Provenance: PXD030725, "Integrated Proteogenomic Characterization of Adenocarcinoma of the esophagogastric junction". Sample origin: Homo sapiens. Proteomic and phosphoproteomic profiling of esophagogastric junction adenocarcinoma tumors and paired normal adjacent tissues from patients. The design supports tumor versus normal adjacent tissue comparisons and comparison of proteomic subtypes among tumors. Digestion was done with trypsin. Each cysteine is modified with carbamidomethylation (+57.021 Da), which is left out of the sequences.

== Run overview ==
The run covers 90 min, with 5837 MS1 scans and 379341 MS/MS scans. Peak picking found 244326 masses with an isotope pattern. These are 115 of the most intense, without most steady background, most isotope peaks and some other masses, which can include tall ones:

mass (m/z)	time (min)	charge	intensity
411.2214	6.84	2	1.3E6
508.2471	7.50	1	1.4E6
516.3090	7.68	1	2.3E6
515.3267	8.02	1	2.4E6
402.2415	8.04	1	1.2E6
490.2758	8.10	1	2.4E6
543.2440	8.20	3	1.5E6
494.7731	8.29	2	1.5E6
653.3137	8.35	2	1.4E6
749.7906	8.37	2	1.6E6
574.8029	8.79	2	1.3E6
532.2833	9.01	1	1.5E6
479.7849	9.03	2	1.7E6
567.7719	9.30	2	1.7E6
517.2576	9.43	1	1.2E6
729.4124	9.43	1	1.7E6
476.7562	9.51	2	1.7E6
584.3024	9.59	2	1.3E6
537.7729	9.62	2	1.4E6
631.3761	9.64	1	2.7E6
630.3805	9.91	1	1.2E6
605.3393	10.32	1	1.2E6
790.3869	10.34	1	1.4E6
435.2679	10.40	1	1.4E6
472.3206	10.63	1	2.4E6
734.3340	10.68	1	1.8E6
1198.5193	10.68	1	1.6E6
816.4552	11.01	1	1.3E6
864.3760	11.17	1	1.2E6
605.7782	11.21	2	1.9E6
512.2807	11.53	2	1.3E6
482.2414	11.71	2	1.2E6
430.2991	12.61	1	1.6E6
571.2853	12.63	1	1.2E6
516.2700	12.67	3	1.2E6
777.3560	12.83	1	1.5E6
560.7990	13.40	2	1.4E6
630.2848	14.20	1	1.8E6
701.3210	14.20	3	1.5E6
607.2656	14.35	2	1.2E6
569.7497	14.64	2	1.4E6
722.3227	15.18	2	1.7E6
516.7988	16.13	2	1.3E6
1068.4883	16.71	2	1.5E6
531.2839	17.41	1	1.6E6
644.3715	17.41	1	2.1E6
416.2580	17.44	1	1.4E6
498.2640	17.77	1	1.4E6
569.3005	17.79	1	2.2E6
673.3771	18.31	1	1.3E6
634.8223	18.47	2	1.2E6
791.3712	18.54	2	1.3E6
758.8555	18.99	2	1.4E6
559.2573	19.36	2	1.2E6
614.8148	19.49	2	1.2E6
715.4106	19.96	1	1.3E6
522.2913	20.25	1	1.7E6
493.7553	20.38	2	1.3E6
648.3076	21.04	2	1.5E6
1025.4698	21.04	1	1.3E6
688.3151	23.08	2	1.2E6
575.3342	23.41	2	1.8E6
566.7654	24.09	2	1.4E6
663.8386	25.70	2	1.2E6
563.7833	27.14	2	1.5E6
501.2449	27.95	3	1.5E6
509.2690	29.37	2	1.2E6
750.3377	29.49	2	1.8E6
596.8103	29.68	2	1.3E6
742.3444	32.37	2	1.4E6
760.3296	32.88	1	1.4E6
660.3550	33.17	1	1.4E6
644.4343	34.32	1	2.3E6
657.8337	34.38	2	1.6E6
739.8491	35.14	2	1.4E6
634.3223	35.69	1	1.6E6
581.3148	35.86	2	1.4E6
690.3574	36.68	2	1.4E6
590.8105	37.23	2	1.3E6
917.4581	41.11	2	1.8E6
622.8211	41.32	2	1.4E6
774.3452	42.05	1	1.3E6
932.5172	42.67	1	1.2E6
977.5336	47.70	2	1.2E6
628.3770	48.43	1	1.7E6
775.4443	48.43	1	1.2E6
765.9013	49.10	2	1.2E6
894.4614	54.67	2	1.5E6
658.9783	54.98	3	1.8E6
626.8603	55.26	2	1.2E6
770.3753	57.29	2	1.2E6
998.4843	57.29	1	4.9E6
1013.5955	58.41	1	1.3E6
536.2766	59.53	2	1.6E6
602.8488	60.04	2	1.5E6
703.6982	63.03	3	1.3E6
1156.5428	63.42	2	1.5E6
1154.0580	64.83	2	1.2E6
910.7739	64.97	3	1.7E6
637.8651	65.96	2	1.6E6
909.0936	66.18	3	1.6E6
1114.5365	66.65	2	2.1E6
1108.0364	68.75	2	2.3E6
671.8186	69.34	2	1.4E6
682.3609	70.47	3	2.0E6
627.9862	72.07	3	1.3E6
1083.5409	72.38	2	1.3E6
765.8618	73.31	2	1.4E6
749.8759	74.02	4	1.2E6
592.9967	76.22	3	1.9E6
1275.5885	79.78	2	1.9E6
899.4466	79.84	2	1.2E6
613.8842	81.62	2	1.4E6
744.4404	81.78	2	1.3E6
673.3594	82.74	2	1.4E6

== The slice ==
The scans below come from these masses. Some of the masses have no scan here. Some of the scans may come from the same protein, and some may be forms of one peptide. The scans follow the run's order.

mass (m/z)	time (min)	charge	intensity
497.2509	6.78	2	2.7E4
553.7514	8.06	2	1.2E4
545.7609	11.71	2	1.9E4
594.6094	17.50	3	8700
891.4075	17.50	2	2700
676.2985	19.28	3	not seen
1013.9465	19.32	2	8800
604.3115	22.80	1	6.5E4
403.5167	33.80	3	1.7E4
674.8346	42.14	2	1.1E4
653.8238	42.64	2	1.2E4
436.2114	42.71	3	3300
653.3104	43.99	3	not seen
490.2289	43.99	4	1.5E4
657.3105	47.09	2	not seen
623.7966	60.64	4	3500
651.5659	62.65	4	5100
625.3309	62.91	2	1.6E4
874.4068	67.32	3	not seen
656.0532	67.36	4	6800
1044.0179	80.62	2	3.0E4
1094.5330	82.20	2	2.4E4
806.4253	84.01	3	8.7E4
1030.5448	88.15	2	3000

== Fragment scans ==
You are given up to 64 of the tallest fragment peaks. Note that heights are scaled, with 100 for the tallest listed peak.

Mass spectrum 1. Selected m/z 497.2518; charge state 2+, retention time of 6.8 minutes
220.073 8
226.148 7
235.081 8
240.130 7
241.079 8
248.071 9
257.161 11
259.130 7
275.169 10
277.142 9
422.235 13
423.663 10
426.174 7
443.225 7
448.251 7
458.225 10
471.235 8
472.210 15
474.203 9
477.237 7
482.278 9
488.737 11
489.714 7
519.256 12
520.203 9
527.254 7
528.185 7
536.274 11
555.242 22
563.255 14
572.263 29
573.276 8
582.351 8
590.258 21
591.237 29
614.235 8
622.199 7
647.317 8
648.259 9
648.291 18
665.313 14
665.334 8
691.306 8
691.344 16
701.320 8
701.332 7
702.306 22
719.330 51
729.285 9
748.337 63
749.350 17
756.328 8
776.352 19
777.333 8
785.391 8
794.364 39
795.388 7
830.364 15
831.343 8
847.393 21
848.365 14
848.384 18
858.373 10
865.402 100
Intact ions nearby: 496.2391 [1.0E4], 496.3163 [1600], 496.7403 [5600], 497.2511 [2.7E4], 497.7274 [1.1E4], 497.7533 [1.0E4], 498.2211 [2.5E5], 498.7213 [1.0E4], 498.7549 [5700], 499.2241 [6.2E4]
First choice: KAEENFQK
Chance of being right: 99%
Assignments: 257.161 is y2-H2O, 275.169 is y2, 422.235 is y3, 458.225 is b4, 488.737 is precursor-NH3++, 519.256 is y4-NH3, 520.203 is int EENF, 536.274 is y4, 555.242 is b5-NH3, 572.263 is b5, 647.317 is y5-H2O, 648.291 is y5-NH3, 665.334 is y5, 701.320 is b6-H2O, 702.306 is b6-NH3, 719.330 is b6, 776.352 is y6-H2O, 777.333 is y6-NH3, 794.364 is y6, 830.364 is b7-NH3, 847.393 is b7, 848.384 is y7-NH3, 865.402 is y7

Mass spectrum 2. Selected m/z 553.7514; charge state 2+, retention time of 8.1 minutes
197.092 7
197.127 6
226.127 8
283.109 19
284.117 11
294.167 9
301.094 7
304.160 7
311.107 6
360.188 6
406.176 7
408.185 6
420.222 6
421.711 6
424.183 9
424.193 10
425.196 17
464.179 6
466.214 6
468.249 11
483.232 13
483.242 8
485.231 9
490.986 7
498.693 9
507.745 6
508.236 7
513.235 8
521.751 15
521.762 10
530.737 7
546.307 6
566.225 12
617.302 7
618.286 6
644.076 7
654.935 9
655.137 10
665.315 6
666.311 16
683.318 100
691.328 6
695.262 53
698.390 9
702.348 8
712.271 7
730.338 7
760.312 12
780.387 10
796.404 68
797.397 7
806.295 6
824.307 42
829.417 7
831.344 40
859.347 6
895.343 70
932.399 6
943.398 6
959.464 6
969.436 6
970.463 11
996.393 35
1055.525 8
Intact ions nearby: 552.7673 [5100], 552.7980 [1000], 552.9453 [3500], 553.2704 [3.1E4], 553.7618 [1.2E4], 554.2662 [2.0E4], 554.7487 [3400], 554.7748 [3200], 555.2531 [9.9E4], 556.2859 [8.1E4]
First choice: M[+15.9949]YIEAGNHR
Chance of being right: 95%
Assignments: 283.109 is a2, 294.167 is y2-H2O, 311.107 is b2, 406.176 is b3-H2O, 424.193 is b3, 466.214 is y4-NH3, 483.242 is y4, 665.315 is y6-H2O, 683.318 is y6, 796.404 is y7, 932.399 is b8, 959.464 is y8

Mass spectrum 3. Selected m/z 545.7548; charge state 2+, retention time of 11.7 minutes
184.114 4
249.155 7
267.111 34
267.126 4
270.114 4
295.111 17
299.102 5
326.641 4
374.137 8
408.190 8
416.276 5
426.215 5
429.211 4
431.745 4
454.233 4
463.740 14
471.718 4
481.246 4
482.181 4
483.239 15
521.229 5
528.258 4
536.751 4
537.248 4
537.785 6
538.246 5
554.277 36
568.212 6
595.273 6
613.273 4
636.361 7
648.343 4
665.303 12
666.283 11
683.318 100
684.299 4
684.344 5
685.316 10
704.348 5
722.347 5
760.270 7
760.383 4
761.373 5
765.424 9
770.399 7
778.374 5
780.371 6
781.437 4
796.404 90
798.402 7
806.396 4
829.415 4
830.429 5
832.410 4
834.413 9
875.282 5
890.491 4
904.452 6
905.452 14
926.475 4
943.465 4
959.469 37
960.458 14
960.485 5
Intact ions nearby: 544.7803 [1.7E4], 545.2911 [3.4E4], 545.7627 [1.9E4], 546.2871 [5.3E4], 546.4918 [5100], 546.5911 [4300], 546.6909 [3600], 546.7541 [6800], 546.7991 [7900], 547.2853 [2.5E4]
Against scan 2, the neutral mass is about 15.99 Da lighter. Recurring here: that scan's y4, y6, y7 and y8. Shifted by that mass: scan 2's b2 to 295.111, b3 to 408.190.
First choice: MYIEAGNHR
Chance of being right: 99%
Assignments: 267.111 is a2, 295.111 is b2, 408.190 is b3, 426.215 is y3, 471.718 is y8-NH3++, 483.239 is y4, 536.751 is precursor-H2O++, 537.248 is b4, 554.277 is y5, 665.303 is b6, 666.283 is y6-NH3, 683.318 is y6, 796.404 is y7, 959.469 is y8

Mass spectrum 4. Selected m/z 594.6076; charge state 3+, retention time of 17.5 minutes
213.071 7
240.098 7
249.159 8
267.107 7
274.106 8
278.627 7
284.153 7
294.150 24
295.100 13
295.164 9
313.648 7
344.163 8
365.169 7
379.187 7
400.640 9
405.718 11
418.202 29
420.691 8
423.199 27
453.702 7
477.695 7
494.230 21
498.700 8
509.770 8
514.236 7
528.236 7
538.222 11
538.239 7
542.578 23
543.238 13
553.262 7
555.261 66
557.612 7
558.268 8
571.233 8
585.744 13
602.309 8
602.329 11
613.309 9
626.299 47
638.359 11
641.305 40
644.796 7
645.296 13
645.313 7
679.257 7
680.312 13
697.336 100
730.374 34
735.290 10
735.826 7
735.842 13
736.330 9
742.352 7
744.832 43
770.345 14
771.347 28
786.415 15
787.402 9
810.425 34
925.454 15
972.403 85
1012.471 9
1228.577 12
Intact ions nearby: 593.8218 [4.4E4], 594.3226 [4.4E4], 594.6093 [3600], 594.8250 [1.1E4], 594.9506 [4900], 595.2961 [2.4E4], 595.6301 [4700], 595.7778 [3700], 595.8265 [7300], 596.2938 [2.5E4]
First choice: RHEAFESDLAAHQDR
Chance of being right: 99%
Assignments: 267.107 is int HE, 313.648 is y5++, 405.718 is y7++, 418.202 is y3, 420.691 is b7-NH3++, 423.199 is b3, 477.695 is b8-H2O++, 538.239 is y4-NH3, 542.578 is y14+++, 555.261 is y4, 626.299 is y5, 641.305 is b5, 644.796 is y11++, 680.312 is y12++, 697.336 is y6, 735.826 is y13-H2O++, 736.330 is y13-NH3++, 744.832 is y13++, 770.345 is b6, 810.425 is y7, 925.454 is y8, 972.403 is b8, 1012.471 is y9

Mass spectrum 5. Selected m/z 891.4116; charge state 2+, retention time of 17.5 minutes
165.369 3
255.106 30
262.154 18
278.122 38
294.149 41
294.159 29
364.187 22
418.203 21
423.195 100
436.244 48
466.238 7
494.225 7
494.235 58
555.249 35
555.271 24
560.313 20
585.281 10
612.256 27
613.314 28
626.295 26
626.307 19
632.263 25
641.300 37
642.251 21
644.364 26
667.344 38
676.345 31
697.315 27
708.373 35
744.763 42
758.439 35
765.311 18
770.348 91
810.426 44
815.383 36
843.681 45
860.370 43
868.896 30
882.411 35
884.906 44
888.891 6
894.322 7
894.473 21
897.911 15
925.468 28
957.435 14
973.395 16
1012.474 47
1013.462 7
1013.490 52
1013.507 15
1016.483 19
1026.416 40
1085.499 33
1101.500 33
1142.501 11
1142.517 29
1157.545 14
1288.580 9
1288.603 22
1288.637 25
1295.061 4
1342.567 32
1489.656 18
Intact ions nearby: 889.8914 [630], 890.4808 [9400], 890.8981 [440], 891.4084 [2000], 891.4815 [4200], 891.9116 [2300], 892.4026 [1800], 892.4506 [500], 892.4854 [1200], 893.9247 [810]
Same neutral mass as scan 4, in a different charge state and at about the same time. Recurring here: scan 4's b6, y3, y4, y5, y7 and y9.
First choice: RHEAFESDLAAHQDR
Chance of being right: 99%
Assignments: 418.203 is y3, 555.271 is y4, 626.295 is y5, 770.348 is b6, 810.426 is y7, 882.411 is precursor-H2O++, 1012.474 is y9, 1085.499 is b9, 1288.603 is y11

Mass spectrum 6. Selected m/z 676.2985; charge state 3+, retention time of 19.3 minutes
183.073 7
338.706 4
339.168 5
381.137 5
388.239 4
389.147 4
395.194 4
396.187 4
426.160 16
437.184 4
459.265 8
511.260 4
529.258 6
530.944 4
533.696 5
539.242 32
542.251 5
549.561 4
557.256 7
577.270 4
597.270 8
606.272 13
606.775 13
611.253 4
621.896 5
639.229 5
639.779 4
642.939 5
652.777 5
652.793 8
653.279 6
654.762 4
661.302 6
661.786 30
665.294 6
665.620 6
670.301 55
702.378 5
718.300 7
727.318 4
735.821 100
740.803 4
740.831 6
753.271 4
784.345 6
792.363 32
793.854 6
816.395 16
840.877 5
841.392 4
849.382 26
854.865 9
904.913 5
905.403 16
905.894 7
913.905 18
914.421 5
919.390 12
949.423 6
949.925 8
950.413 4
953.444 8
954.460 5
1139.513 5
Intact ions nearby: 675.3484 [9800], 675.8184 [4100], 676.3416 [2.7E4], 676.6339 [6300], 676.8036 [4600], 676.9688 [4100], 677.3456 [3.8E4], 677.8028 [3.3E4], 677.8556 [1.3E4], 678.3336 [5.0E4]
First choice: EAENLMQEEHDNQANVR
Chance of being right: 99%
Assignments: 183.073 is b2-H2O, 389.147 is int MQE, 426.160 is b4-H2O, 459.265 is y4, 529.258 is a5, 539.242 is b5-H2O, 557.256 is b5, 597.270 is y10-H2O++, 606.272 is y10++, 606.775 is y10++ isotope, 654.762 is b11-H2O++, 661.302 is y11-H2O++, 661.786 is y11-NH3++, 670.301 is y11++, 735.821 is y12++, 792.363 is y13++, 816.395 is y7, 840.877 is y14-NH3++, 849.382 is y14++, 913.905 is y15++, 949.423 is y16++, 949.925 is y16++ isotope, 953.444 is y8

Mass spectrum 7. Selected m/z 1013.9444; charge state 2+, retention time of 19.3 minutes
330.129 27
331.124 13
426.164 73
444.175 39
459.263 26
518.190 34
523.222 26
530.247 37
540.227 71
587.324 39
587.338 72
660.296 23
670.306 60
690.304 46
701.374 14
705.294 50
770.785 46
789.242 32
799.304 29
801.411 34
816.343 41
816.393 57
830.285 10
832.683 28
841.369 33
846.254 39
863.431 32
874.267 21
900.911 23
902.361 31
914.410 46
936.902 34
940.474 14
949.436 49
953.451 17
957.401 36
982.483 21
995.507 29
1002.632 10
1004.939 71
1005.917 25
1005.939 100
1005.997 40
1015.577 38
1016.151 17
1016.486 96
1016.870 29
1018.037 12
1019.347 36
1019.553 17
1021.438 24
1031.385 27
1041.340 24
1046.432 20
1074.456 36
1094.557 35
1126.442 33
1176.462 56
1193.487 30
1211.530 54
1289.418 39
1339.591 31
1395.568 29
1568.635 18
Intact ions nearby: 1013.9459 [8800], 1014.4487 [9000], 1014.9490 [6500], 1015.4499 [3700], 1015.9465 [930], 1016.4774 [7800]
The same neutral mass as scan 6, at another charge and at about the same time. Shared peaks include that scan's y4, y7, y8, y11++ and y16++.
First choice: EAENLMQEEHDNQANVR
Chance of being right: 99%
Assignments: 330.129 is b3, 426.164 is b4-H2O, 444.175 is b4, 459.263 is y4, 518.190 is int MQEE, 540.227 is b5-NH3, 587.324 is y5, 670.306 is y11++, 701.374 is y6, 816.343 is b7, 816.393 is y7, 949.436 is y16++, 953.451 is y8, 1004.939 is precursor-H2O++, 1074.456 is b9, 1193.487 is b10-H2O, 1211.530 is y10, 1339.591 is y11, 1568.635 is b13

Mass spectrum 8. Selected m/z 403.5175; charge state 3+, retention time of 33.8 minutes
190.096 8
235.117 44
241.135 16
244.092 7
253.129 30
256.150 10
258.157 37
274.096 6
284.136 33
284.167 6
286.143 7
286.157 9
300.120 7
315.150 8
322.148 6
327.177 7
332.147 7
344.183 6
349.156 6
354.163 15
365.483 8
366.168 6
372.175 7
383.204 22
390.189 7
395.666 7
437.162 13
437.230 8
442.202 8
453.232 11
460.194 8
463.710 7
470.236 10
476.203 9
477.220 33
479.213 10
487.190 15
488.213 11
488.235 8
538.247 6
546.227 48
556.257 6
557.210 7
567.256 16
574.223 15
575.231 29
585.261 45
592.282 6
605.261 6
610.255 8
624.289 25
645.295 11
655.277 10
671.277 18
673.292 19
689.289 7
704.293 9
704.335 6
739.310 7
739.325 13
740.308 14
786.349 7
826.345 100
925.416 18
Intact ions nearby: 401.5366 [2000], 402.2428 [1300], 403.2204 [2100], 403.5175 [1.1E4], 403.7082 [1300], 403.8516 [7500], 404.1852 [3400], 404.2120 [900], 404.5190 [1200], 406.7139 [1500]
First choice: no reliable match

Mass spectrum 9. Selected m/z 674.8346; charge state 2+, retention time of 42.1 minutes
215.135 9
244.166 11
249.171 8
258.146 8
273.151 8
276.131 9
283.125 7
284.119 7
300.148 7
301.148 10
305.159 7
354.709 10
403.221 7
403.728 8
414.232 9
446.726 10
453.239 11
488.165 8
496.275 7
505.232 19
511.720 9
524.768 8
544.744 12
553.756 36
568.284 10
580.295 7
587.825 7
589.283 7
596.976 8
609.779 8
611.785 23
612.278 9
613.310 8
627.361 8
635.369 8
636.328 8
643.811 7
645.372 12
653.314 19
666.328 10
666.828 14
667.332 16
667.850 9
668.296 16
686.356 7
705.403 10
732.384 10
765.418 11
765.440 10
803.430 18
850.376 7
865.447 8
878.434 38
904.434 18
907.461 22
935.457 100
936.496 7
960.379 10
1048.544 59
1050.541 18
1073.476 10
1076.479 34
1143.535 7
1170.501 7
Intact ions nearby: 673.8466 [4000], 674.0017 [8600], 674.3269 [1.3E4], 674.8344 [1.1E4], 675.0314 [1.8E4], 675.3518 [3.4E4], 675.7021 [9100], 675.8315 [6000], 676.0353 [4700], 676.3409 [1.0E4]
First choice: NSVLGPLYSQDR
Chance of being right: 90%
Assignments: 273.151 is a3, 284.119 is b3-NH3, 301.148 is b3, 414.232 is b4, 453.239 is b5-H2O, 505.232 is y4, 524.768 is y9++, 666.328 is precursor-NH3++, 666.828 is precursor-NH3++ isotope, 667.332 is precursor-NH3++ 2nd isotope, 668.296 is y5, 878.434 is y7, 935.457 is y8, 1048.544 is y9

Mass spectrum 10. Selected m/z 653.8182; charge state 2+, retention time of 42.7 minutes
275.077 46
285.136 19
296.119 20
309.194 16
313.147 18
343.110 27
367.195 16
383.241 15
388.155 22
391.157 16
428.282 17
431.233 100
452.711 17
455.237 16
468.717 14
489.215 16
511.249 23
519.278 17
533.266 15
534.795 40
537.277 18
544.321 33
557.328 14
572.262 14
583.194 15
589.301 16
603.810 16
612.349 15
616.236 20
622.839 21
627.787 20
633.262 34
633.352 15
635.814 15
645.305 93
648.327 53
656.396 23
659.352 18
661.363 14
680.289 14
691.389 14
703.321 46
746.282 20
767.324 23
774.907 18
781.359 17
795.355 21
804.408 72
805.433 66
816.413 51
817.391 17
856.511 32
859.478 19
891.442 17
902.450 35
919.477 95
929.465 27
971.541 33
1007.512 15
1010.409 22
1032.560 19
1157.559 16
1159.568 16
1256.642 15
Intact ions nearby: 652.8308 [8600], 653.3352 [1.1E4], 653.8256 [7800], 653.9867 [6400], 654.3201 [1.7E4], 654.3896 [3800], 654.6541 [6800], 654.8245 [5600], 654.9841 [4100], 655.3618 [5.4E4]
First choice: CNINNFIFHK
Chance of being right: 99%
Assignments: 275.077 is b2, 388.155 is b3, 431.233 is y3, 544.321 is y4, 572.262 is b9-NH3++, 616.236 is b5, 645.305 is precursor-NH3++, 691.389 is y5, 746.282 is b6-NH3, 805.433 is y6, 902.450 is y7-NH3, 919.477 is y7, 1032.560 is y8

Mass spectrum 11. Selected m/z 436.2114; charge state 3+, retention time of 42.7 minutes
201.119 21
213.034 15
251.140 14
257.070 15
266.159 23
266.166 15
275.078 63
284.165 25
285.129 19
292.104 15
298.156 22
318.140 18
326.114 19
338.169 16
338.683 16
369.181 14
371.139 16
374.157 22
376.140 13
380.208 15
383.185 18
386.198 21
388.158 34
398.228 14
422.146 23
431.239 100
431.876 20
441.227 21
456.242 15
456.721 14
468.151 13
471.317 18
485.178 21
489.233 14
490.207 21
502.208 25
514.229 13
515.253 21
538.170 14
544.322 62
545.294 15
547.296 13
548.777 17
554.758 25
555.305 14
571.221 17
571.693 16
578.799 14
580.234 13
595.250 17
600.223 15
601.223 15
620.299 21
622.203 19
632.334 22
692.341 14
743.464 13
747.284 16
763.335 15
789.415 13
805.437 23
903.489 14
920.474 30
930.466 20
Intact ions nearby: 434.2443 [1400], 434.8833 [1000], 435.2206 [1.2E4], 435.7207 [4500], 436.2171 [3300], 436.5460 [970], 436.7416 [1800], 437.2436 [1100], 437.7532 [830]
The same neutral mass as scan 10, at another charge and at about the same time. Shared peaks include that scan's b2, b3, y3, y4 and y6.
First choice: CNINNFIFHK
Chance of being right: 90%
Assignments: 257.070 is b2-H2O, 266.159 is y2-H2O, 275.078 is b2, 371.139 is b3-NH3, 388.158 is b3, 431.239 is y3, 485.178 is b4-NH3, 502.208 is b4, 544.322 is y4, 805.437 is y6

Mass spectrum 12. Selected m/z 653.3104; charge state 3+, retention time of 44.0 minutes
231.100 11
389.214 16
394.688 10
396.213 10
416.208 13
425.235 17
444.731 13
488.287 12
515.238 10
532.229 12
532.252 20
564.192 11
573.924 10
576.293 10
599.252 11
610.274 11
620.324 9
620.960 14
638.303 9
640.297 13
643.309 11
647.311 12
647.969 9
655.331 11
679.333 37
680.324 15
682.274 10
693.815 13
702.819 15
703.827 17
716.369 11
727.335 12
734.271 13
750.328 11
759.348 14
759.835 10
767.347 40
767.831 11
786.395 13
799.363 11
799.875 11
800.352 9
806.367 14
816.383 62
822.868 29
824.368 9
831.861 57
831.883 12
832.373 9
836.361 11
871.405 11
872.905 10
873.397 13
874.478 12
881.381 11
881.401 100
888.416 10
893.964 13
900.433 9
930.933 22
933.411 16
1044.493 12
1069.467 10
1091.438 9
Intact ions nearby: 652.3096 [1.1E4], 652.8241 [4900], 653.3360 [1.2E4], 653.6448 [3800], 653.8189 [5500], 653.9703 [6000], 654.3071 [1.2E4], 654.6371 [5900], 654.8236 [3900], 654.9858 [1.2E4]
First choice: PVVEETMQDIHFHYGR
Chance of being right: 99%
Assignments: 425.235 is b4, 515.238 is y4-NH3, 532.252 is y4, 620.960 is y15+++, 640.297 is b11++, 647.311 is precursor-H2O+++, 655.331 is b6, 679.333 is y5, 693.815 is y11-H2O++, 702.819 is y11++, 767.347 is y12++, 799.363 is y6-NH3, 816.383 is y6, 822.868 is y13-H2O++, 831.861 is y13++, 881.401 is y14++, 930.933 is y15++, 1044.493 is y8

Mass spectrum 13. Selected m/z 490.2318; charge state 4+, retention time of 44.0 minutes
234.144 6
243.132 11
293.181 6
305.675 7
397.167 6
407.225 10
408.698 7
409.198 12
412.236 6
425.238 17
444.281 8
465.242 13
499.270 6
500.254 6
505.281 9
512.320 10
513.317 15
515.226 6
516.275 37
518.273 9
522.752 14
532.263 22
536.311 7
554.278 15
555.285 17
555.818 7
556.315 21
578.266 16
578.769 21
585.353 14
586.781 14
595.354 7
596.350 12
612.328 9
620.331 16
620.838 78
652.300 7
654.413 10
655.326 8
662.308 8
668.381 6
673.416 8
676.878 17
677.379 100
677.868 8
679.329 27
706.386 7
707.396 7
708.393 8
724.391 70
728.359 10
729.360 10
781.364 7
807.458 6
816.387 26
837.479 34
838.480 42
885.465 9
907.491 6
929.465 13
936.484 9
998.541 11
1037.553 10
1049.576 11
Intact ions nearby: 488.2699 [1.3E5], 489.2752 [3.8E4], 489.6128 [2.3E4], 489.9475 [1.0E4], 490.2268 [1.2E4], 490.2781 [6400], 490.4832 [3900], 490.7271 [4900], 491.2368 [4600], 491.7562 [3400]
The same neutral mass as scan 12, in a different charge state and at about the same time. Shared peaks include scan 12's b4, b6, y4, y5 and y6.
First choice: PVVEETMQDIHFHYGR
Chance of being right: 99%
Assignments: 407.225 is b4-H2O, 408.698 is y6++, 425.238 is b4, 465.242 is y7++, 522.752 is y8++, 532.263 is y4, 554.278 is b5, 578.266 is y9-NH3++, 578.769 is y9-NH3++ isotope, 586.781 is y9++, 652.300 is y10++, 655.326 is b6, 662.308 is y5-NH3, 679.329 is y5, 816.387 is y6, 929.465 is y7

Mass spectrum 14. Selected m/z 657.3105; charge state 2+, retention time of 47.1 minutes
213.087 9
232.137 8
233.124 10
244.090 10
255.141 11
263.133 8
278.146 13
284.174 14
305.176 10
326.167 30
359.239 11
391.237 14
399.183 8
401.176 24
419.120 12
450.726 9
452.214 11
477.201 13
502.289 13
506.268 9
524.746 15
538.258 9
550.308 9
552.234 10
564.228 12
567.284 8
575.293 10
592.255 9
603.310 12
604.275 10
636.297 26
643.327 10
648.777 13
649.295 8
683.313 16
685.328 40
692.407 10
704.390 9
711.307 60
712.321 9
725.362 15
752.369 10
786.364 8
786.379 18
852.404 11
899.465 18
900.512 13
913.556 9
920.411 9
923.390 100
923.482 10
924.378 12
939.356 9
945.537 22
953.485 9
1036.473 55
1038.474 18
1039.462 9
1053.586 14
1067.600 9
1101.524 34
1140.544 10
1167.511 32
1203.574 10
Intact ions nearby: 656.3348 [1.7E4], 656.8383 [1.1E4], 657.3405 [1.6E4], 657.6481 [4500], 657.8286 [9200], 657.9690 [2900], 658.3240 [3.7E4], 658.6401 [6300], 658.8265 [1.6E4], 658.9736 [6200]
First choice: REDYFPDLMK
Chance of being right: 99%
Assignments: 391.237 is y3, 401.176 is b3, 506.268 is y4, 603.310 is y5, 683.313 is a5, 711.307 is b5, 923.390 is b7, 1036.473 is b8, 1167.511 is b9

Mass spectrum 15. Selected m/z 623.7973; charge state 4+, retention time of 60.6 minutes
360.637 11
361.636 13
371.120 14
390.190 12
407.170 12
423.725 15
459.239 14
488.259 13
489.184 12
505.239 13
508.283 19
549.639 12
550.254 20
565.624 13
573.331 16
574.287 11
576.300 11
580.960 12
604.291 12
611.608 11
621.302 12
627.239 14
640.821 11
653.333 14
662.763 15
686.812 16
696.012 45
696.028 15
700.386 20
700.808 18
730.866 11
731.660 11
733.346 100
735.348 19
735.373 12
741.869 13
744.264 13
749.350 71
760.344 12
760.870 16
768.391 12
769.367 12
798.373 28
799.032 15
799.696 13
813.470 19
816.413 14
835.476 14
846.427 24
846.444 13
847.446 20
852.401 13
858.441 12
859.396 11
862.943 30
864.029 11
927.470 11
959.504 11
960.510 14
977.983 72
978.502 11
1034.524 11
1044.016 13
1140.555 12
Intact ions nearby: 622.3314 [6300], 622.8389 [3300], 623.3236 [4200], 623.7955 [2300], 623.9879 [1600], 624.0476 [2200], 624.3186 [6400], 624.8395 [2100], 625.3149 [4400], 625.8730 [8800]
First choice: VFCMTEEELKEHLLGDSAIDR
Chance of being right: 90%
Assignments: 407.170 is b3, 423.725 is y8++, 489.184 is int TEEE, 508.283 is int LKEH, 696.012 is y18+++, 733.346 is y7, 749.350 is y19+++, 798.373 is y20+++, 846.427 is y8, 862.943 is y15++, 927.470 is y16++, 959.504 is y9, 977.983 is y17++, 1034.524 is y18-H2O++

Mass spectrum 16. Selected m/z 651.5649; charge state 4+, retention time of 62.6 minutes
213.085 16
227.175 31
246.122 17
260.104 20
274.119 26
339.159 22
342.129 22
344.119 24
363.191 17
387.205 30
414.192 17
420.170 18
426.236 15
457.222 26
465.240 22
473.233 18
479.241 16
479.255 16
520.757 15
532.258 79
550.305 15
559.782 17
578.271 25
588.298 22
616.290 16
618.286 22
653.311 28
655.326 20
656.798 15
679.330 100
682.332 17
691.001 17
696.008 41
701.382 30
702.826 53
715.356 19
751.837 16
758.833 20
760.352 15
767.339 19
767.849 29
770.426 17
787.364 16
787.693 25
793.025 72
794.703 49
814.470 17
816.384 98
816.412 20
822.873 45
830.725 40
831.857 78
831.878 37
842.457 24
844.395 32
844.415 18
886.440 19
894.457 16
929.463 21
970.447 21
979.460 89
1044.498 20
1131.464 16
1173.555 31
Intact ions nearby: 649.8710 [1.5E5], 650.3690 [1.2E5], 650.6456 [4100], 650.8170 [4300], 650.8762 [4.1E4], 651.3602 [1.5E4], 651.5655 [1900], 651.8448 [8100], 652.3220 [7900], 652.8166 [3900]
Against scan 12, this peptide measures about 645.32 Da heavier. Shared peaks include scan 12's y4, y5, y6, y8, y11++, y12++ and y13++.
First choice: LLCMKPVVEETMQDIHFHYGR
Chance of being right: 99%
Assignments: 227.175 is b2, 260.104 is int MQ, 274.119 is int LC, 363.191 is b6-H2O++, 387.205 is b3, 420.170 is int CMK, 465.240 is y7++, 532.258 is y4, 578.271 is y9-NH3++, 653.311 is y16+++, 655.326 is int PVVEET, 679.330 is y5, 696.008 is y17+++, 702.826 is y11++, 758.833 is y12-NH3++, 767.339 is y12++, 793.025 is y19+++, 814.470 is a7, 816.384 is y6, 822.873 is y13-H2O++, 830.725 is y20+++, 831.878 is y13++, 842.457 is b7, 929.463 is y7, 970.447 is y16-H2O++, 979.460 is y16++, 1044.498 is y8

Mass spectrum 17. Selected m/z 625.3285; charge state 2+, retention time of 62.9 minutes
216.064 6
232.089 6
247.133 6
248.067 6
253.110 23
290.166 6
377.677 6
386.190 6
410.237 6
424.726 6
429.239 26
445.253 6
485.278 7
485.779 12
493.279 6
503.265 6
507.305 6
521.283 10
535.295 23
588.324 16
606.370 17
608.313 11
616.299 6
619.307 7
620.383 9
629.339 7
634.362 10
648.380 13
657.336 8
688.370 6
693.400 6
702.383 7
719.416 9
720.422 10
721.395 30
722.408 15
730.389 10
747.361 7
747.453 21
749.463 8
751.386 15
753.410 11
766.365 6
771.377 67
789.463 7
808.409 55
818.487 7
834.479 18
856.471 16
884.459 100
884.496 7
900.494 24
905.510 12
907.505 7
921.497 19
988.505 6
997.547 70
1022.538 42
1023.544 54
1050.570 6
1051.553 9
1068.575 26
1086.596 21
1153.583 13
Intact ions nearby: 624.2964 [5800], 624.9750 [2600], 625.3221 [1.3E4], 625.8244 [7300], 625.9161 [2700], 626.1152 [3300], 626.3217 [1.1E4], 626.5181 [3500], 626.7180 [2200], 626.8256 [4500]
First choice: YSVGIHNLLAY
Chance of being right: 99%
Assignments: 377.677 is b7-NH3++, 386.190 is b7++, 629.339 is a6, 657.336 is b6, 730.389 is y6, 771.377 is b7, 856.471 is a8, 884.459 is b8, 900.494 is y8, 997.547 is b9, 1050.570 is b10-H2O, 1051.553 is b10-NH3, 1068.575 is b10, 1086.596 is y10

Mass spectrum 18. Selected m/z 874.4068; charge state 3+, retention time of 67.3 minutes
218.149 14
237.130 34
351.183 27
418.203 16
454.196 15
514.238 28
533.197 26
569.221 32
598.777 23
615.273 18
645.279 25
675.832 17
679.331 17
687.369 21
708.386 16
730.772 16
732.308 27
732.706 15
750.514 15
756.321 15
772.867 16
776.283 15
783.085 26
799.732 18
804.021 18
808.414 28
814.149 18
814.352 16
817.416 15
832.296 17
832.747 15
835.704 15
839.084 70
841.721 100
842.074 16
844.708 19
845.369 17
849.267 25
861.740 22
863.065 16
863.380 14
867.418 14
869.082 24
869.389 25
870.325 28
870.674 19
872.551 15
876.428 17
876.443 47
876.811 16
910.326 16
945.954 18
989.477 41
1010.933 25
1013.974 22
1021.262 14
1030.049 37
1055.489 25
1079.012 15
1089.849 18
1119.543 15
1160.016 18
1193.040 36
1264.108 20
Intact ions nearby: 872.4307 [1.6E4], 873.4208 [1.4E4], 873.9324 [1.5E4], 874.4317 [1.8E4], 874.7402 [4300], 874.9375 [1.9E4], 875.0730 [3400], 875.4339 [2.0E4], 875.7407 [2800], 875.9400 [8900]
First choice: VHNYMSPTFCDHCGSLLWGLVK
Chance of being right: 90%
Assignments: 237.130 is b2, 514.238 is b4, 645.279 is b5, 732.308 is b6, 772.867 is y13++, 1193.040 is y20++

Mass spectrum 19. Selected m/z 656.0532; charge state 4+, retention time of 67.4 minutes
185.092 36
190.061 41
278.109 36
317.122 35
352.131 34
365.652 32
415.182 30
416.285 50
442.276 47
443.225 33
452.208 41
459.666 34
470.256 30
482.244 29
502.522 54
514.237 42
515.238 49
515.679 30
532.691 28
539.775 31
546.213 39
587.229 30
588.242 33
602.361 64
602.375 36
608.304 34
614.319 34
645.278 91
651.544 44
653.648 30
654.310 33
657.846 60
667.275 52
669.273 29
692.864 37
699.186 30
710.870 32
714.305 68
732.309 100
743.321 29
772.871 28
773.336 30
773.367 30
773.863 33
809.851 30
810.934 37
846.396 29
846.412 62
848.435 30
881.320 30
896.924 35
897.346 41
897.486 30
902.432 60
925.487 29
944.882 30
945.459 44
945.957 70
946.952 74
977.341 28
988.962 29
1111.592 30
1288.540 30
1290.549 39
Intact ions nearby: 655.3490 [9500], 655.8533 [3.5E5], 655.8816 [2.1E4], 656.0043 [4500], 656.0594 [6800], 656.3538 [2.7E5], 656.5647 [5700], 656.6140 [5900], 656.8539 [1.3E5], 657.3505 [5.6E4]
The same neutral mass as scan 18, in a different charge state and at about the same time. Shared peaks include that scan's b4, b5, b6 and y13++.
First choice: VHNYMSPTFCDHCGSLLWGLVK
Chance of being right: 90%
Assignments: 415.182 is b7++, 416.285 is y4, 514.237 is b4, 546.213 is int HNYM, 602.361 is y5, 645.278 is b5, 651.544 is precursor-H2O++++, 692.864 is y12++, 714.305 is b6-H2O, 732.309 is b6, 772.871 is y13++, 773.367 is y13++ isotope, 773.863 is y13++ 2nd isotope, 846.412 is y14++, 896.924 is y15++, 897.346 is b15++, 944.882 is b16-H2O++, 945.459 is y16++, 945.957 is y16++ isotope, 988.962 is y17++

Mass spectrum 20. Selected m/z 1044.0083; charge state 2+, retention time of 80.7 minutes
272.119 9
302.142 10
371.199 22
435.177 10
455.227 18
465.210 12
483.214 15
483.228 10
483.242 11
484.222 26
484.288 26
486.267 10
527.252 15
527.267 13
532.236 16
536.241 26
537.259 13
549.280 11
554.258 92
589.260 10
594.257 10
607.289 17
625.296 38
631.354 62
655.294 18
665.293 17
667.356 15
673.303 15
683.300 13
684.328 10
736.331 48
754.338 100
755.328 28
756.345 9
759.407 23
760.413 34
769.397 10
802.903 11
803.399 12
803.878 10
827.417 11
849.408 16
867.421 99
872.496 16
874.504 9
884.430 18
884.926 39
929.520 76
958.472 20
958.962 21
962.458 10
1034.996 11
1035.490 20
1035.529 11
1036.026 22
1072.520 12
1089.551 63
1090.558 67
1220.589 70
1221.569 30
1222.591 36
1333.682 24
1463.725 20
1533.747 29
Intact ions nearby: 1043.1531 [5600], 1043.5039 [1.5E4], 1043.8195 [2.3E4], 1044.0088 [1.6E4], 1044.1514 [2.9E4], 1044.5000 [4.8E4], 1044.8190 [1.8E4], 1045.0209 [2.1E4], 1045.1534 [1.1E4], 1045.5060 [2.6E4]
First choice: ATFYAAEIMCGLQFLHSK
Chance of being right: 99%
Assignments: 371.199 is y3, 455.227 is a4, 465.210 is b4-H2O, 483.228 is b4, 484.288 is y4, 536.241 is b5-H2O, 554.258 is b5, 607.289 is b6-H2O, 625.296 is b6, 631.354 is y5, 736.331 is b7-H2O, 754.338 is b7, 759.407 is y6, 802.903 is y14++, 803.399 is y14++ isotope, 849.408 is b8-H2O, 867.421 is b8, 872.496 is y7, 884.430 is y15++, 929.520 is y8, 1034.996 is precursor-H2O++, 1035.490 is precursor-NH3++, 1072.520 is y9-NH3, 1089.551 is y9, 1090.558 is y9 isotope, 1220.589 is y10, 1333.682 is y11, 1533.747 is y13

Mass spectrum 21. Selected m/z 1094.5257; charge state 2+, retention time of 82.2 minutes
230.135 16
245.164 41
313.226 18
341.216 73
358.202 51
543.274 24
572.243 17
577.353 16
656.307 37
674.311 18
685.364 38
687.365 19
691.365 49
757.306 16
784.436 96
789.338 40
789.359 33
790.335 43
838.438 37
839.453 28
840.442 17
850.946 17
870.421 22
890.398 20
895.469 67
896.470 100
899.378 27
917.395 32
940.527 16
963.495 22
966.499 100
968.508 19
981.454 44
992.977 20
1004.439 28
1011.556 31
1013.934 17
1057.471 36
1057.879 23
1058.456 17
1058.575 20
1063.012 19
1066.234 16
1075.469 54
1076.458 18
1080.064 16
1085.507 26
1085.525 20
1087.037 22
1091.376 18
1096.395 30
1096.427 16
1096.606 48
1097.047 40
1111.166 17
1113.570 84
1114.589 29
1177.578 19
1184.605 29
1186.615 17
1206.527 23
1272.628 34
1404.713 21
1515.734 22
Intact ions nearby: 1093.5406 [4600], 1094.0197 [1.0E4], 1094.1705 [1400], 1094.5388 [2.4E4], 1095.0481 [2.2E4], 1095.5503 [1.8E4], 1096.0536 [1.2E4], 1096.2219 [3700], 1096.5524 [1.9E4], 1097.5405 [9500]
First choice: NLIDSMDQSAFAGFSFVNPK
Chance of being right: 99%
Assignments: 313.226 is a3, 341.216 is b3, 358.202 is y3, 543.274 is b5, 656.307 is b6-H2O, 674.311 is b6, 691.365 is y6, 789.338 is b7, 838.438 is y7, 895.469 is y8, 899.378 is b8-H2O, 917.395 is b8, 966.499 is y9, 1004.439 is b9, 1057.471 is b10-H2O, 1058.456 is b10-NH3, 1075.469 is b10, 1085.525 is precursor-H2O++, 1113.570 is y10, 1184.605 is y11

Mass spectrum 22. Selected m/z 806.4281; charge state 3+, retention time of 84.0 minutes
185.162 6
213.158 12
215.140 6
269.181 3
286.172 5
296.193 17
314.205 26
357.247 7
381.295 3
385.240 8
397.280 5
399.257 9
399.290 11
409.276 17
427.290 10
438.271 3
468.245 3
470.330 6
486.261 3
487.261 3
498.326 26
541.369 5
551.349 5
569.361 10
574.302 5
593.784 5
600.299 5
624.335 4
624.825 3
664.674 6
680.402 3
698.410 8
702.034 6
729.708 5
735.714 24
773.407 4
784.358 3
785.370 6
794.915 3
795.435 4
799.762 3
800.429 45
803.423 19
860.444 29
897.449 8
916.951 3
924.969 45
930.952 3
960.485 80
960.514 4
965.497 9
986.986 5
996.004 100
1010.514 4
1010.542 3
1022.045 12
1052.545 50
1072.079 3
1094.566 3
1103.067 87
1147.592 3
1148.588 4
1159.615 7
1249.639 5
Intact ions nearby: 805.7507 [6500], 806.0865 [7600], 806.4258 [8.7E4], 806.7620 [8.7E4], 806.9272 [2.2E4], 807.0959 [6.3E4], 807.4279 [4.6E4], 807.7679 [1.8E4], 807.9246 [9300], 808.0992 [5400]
First choice: VLTLAAENPFLTHLICTFQTK
Chance of being right: 99%
Assignments: 185.162 is a2, 213.158 is b2, 215.140 is int LT, 296.193 is b3-H2O, 314.205 is b3, 399.257 is int LTLA, 409.276 is b4-H2O, 427.290 is b4, 470.330 is a5, 498.326 is b5, 541.369 is a6, 551.349 is b6-H2O, 569.361 is b6, 574.302 is y9++, 624.335 is y5, 624.825 is y10++, 680.402 is b7-H2O, 698.410 is b7, 702.034 is y18+++, 735.714 is y19+++, 773.407 is y20+++, 784.358 is y6, 794.915 is y13-NH3++, 800.429 is precursor-H2O+++, 803.423 is y13++, 860.444 is y14++, 897.449 is y7, 924.969 is y15++, 960.485 is y16++, 986.986 is y17-H2O++, 996.004 is y17++, 1010.542 is y8, 1052.545 is y18++, 1094.566 is y19-NH3++, 1103.067 is y19++, 1147.592 is y9, 1148.588 is y9 isotope, 1159.615 is y20++

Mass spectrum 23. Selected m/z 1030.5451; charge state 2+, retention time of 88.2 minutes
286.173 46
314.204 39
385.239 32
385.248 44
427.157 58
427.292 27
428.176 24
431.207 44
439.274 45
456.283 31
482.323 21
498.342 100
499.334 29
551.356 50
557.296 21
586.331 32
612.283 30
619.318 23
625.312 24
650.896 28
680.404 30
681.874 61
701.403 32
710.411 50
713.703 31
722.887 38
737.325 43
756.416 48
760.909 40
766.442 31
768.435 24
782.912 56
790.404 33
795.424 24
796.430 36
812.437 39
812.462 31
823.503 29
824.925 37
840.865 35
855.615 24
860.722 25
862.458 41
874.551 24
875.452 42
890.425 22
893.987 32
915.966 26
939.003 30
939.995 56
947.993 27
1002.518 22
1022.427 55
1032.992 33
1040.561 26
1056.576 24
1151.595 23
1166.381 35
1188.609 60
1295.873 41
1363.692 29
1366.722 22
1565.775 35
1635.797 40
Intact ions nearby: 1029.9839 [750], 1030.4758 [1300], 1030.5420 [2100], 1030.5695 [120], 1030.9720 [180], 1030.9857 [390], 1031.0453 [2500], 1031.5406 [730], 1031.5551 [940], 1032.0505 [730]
Compared with scan 22, this peptide measures about 357.19 Da lighter. Recurring here: scan 22's b3 and b4. Shifted by that mass: that scan's y9 to 790.404 (y6 here).
First choice: VLTLAAENPFLTHLICTF
Chance of being right: 85%
Assignments: 314.204 is b3, 427.157 is y3, 427.292 is b4, 551.356 is b6-H2O, 680.404 is b7-H2O, 790.404 is y6, 795.424 is b8-NH3, 812.462 is b8, 915.966 is y16-NH3++, 939.003 is b17-H2O++, 947.993 is b17++, 1056.576 is b10, 1151.595 is y9

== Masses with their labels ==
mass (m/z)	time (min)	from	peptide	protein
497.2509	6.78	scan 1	KAEENFQK	IFIT1
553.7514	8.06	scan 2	M[+15.9949]YIEAGNHR	IFIT1
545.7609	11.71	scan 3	MYIEAGNHR	IFIT1
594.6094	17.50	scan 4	RHEAFESDLAAHQDR	ACTN3
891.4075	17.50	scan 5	RHEAFESDLAAHQDR	ACTN3
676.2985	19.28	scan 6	EAENLMQEEHDNQANVR	IFIT1
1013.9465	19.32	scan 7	EAENLMQEEHDNQANVR	IFIT1
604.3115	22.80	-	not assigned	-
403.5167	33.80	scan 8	not assigned	-
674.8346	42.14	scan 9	NSVLGPLYSQDR	SETD3
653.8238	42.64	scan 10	CNINNFIFHK	PRKCD
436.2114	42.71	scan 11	CNINNFIFHK	PRKCD
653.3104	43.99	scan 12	PVVEETMQDIHFHYGR	IFIT1
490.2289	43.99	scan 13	PVVEETMQDIHFHYGR	IFIT1
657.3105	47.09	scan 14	REDYFPDLMK	SETD3
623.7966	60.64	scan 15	VFCMTEEELKEHLLGDSAIDR	SETD3
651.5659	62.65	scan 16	LLCMKPVVEETMQDIHFHYGR	IFIT1
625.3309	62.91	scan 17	YSVGIHNLLAY	IFIT1
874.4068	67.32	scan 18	VHNYMSPTFCDHCGSLLWGLVK	PRKCD
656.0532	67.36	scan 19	VHNYMSPTFCDHCGSLLWGLVK	PRKCD
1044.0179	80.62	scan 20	ATFYAAEIMCGLQFLHSK	PRKCD
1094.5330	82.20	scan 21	NLIDSMDQSAFAGFSFVNPK	PRKCD
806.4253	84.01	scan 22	VLTLAAENPFLTHLICTFQTK	PRKCD
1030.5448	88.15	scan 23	VLTLAAENPFLTHLICTF	PRKCD

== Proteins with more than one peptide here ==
- Scans 1, 2, 3, 6, 7, 12, 13, 16 and 17: 6 peptides of Antiviral innate immune response effector IFIT1 (IFIT1, P09914). These scans cover residues 50-60, 77-93 and 349-386 of its 478 residues.
- Scans 9, 14 and 15: 3 peptides of Actin-histidine N-methyltransferase (SETD3, Q86TU7). These scans cover residues 75-84, 136-147 and 387-407 of its 594 residues.
- Scans 10, 11, 18, 19, 20, 21, 22 and 23: 6 peptides of Protein kinase C delta type (PRKCD, Q05655). These scans cover residues 235-256, 344-353, 400-420, 450-467 and 650-669 of its 676 residues.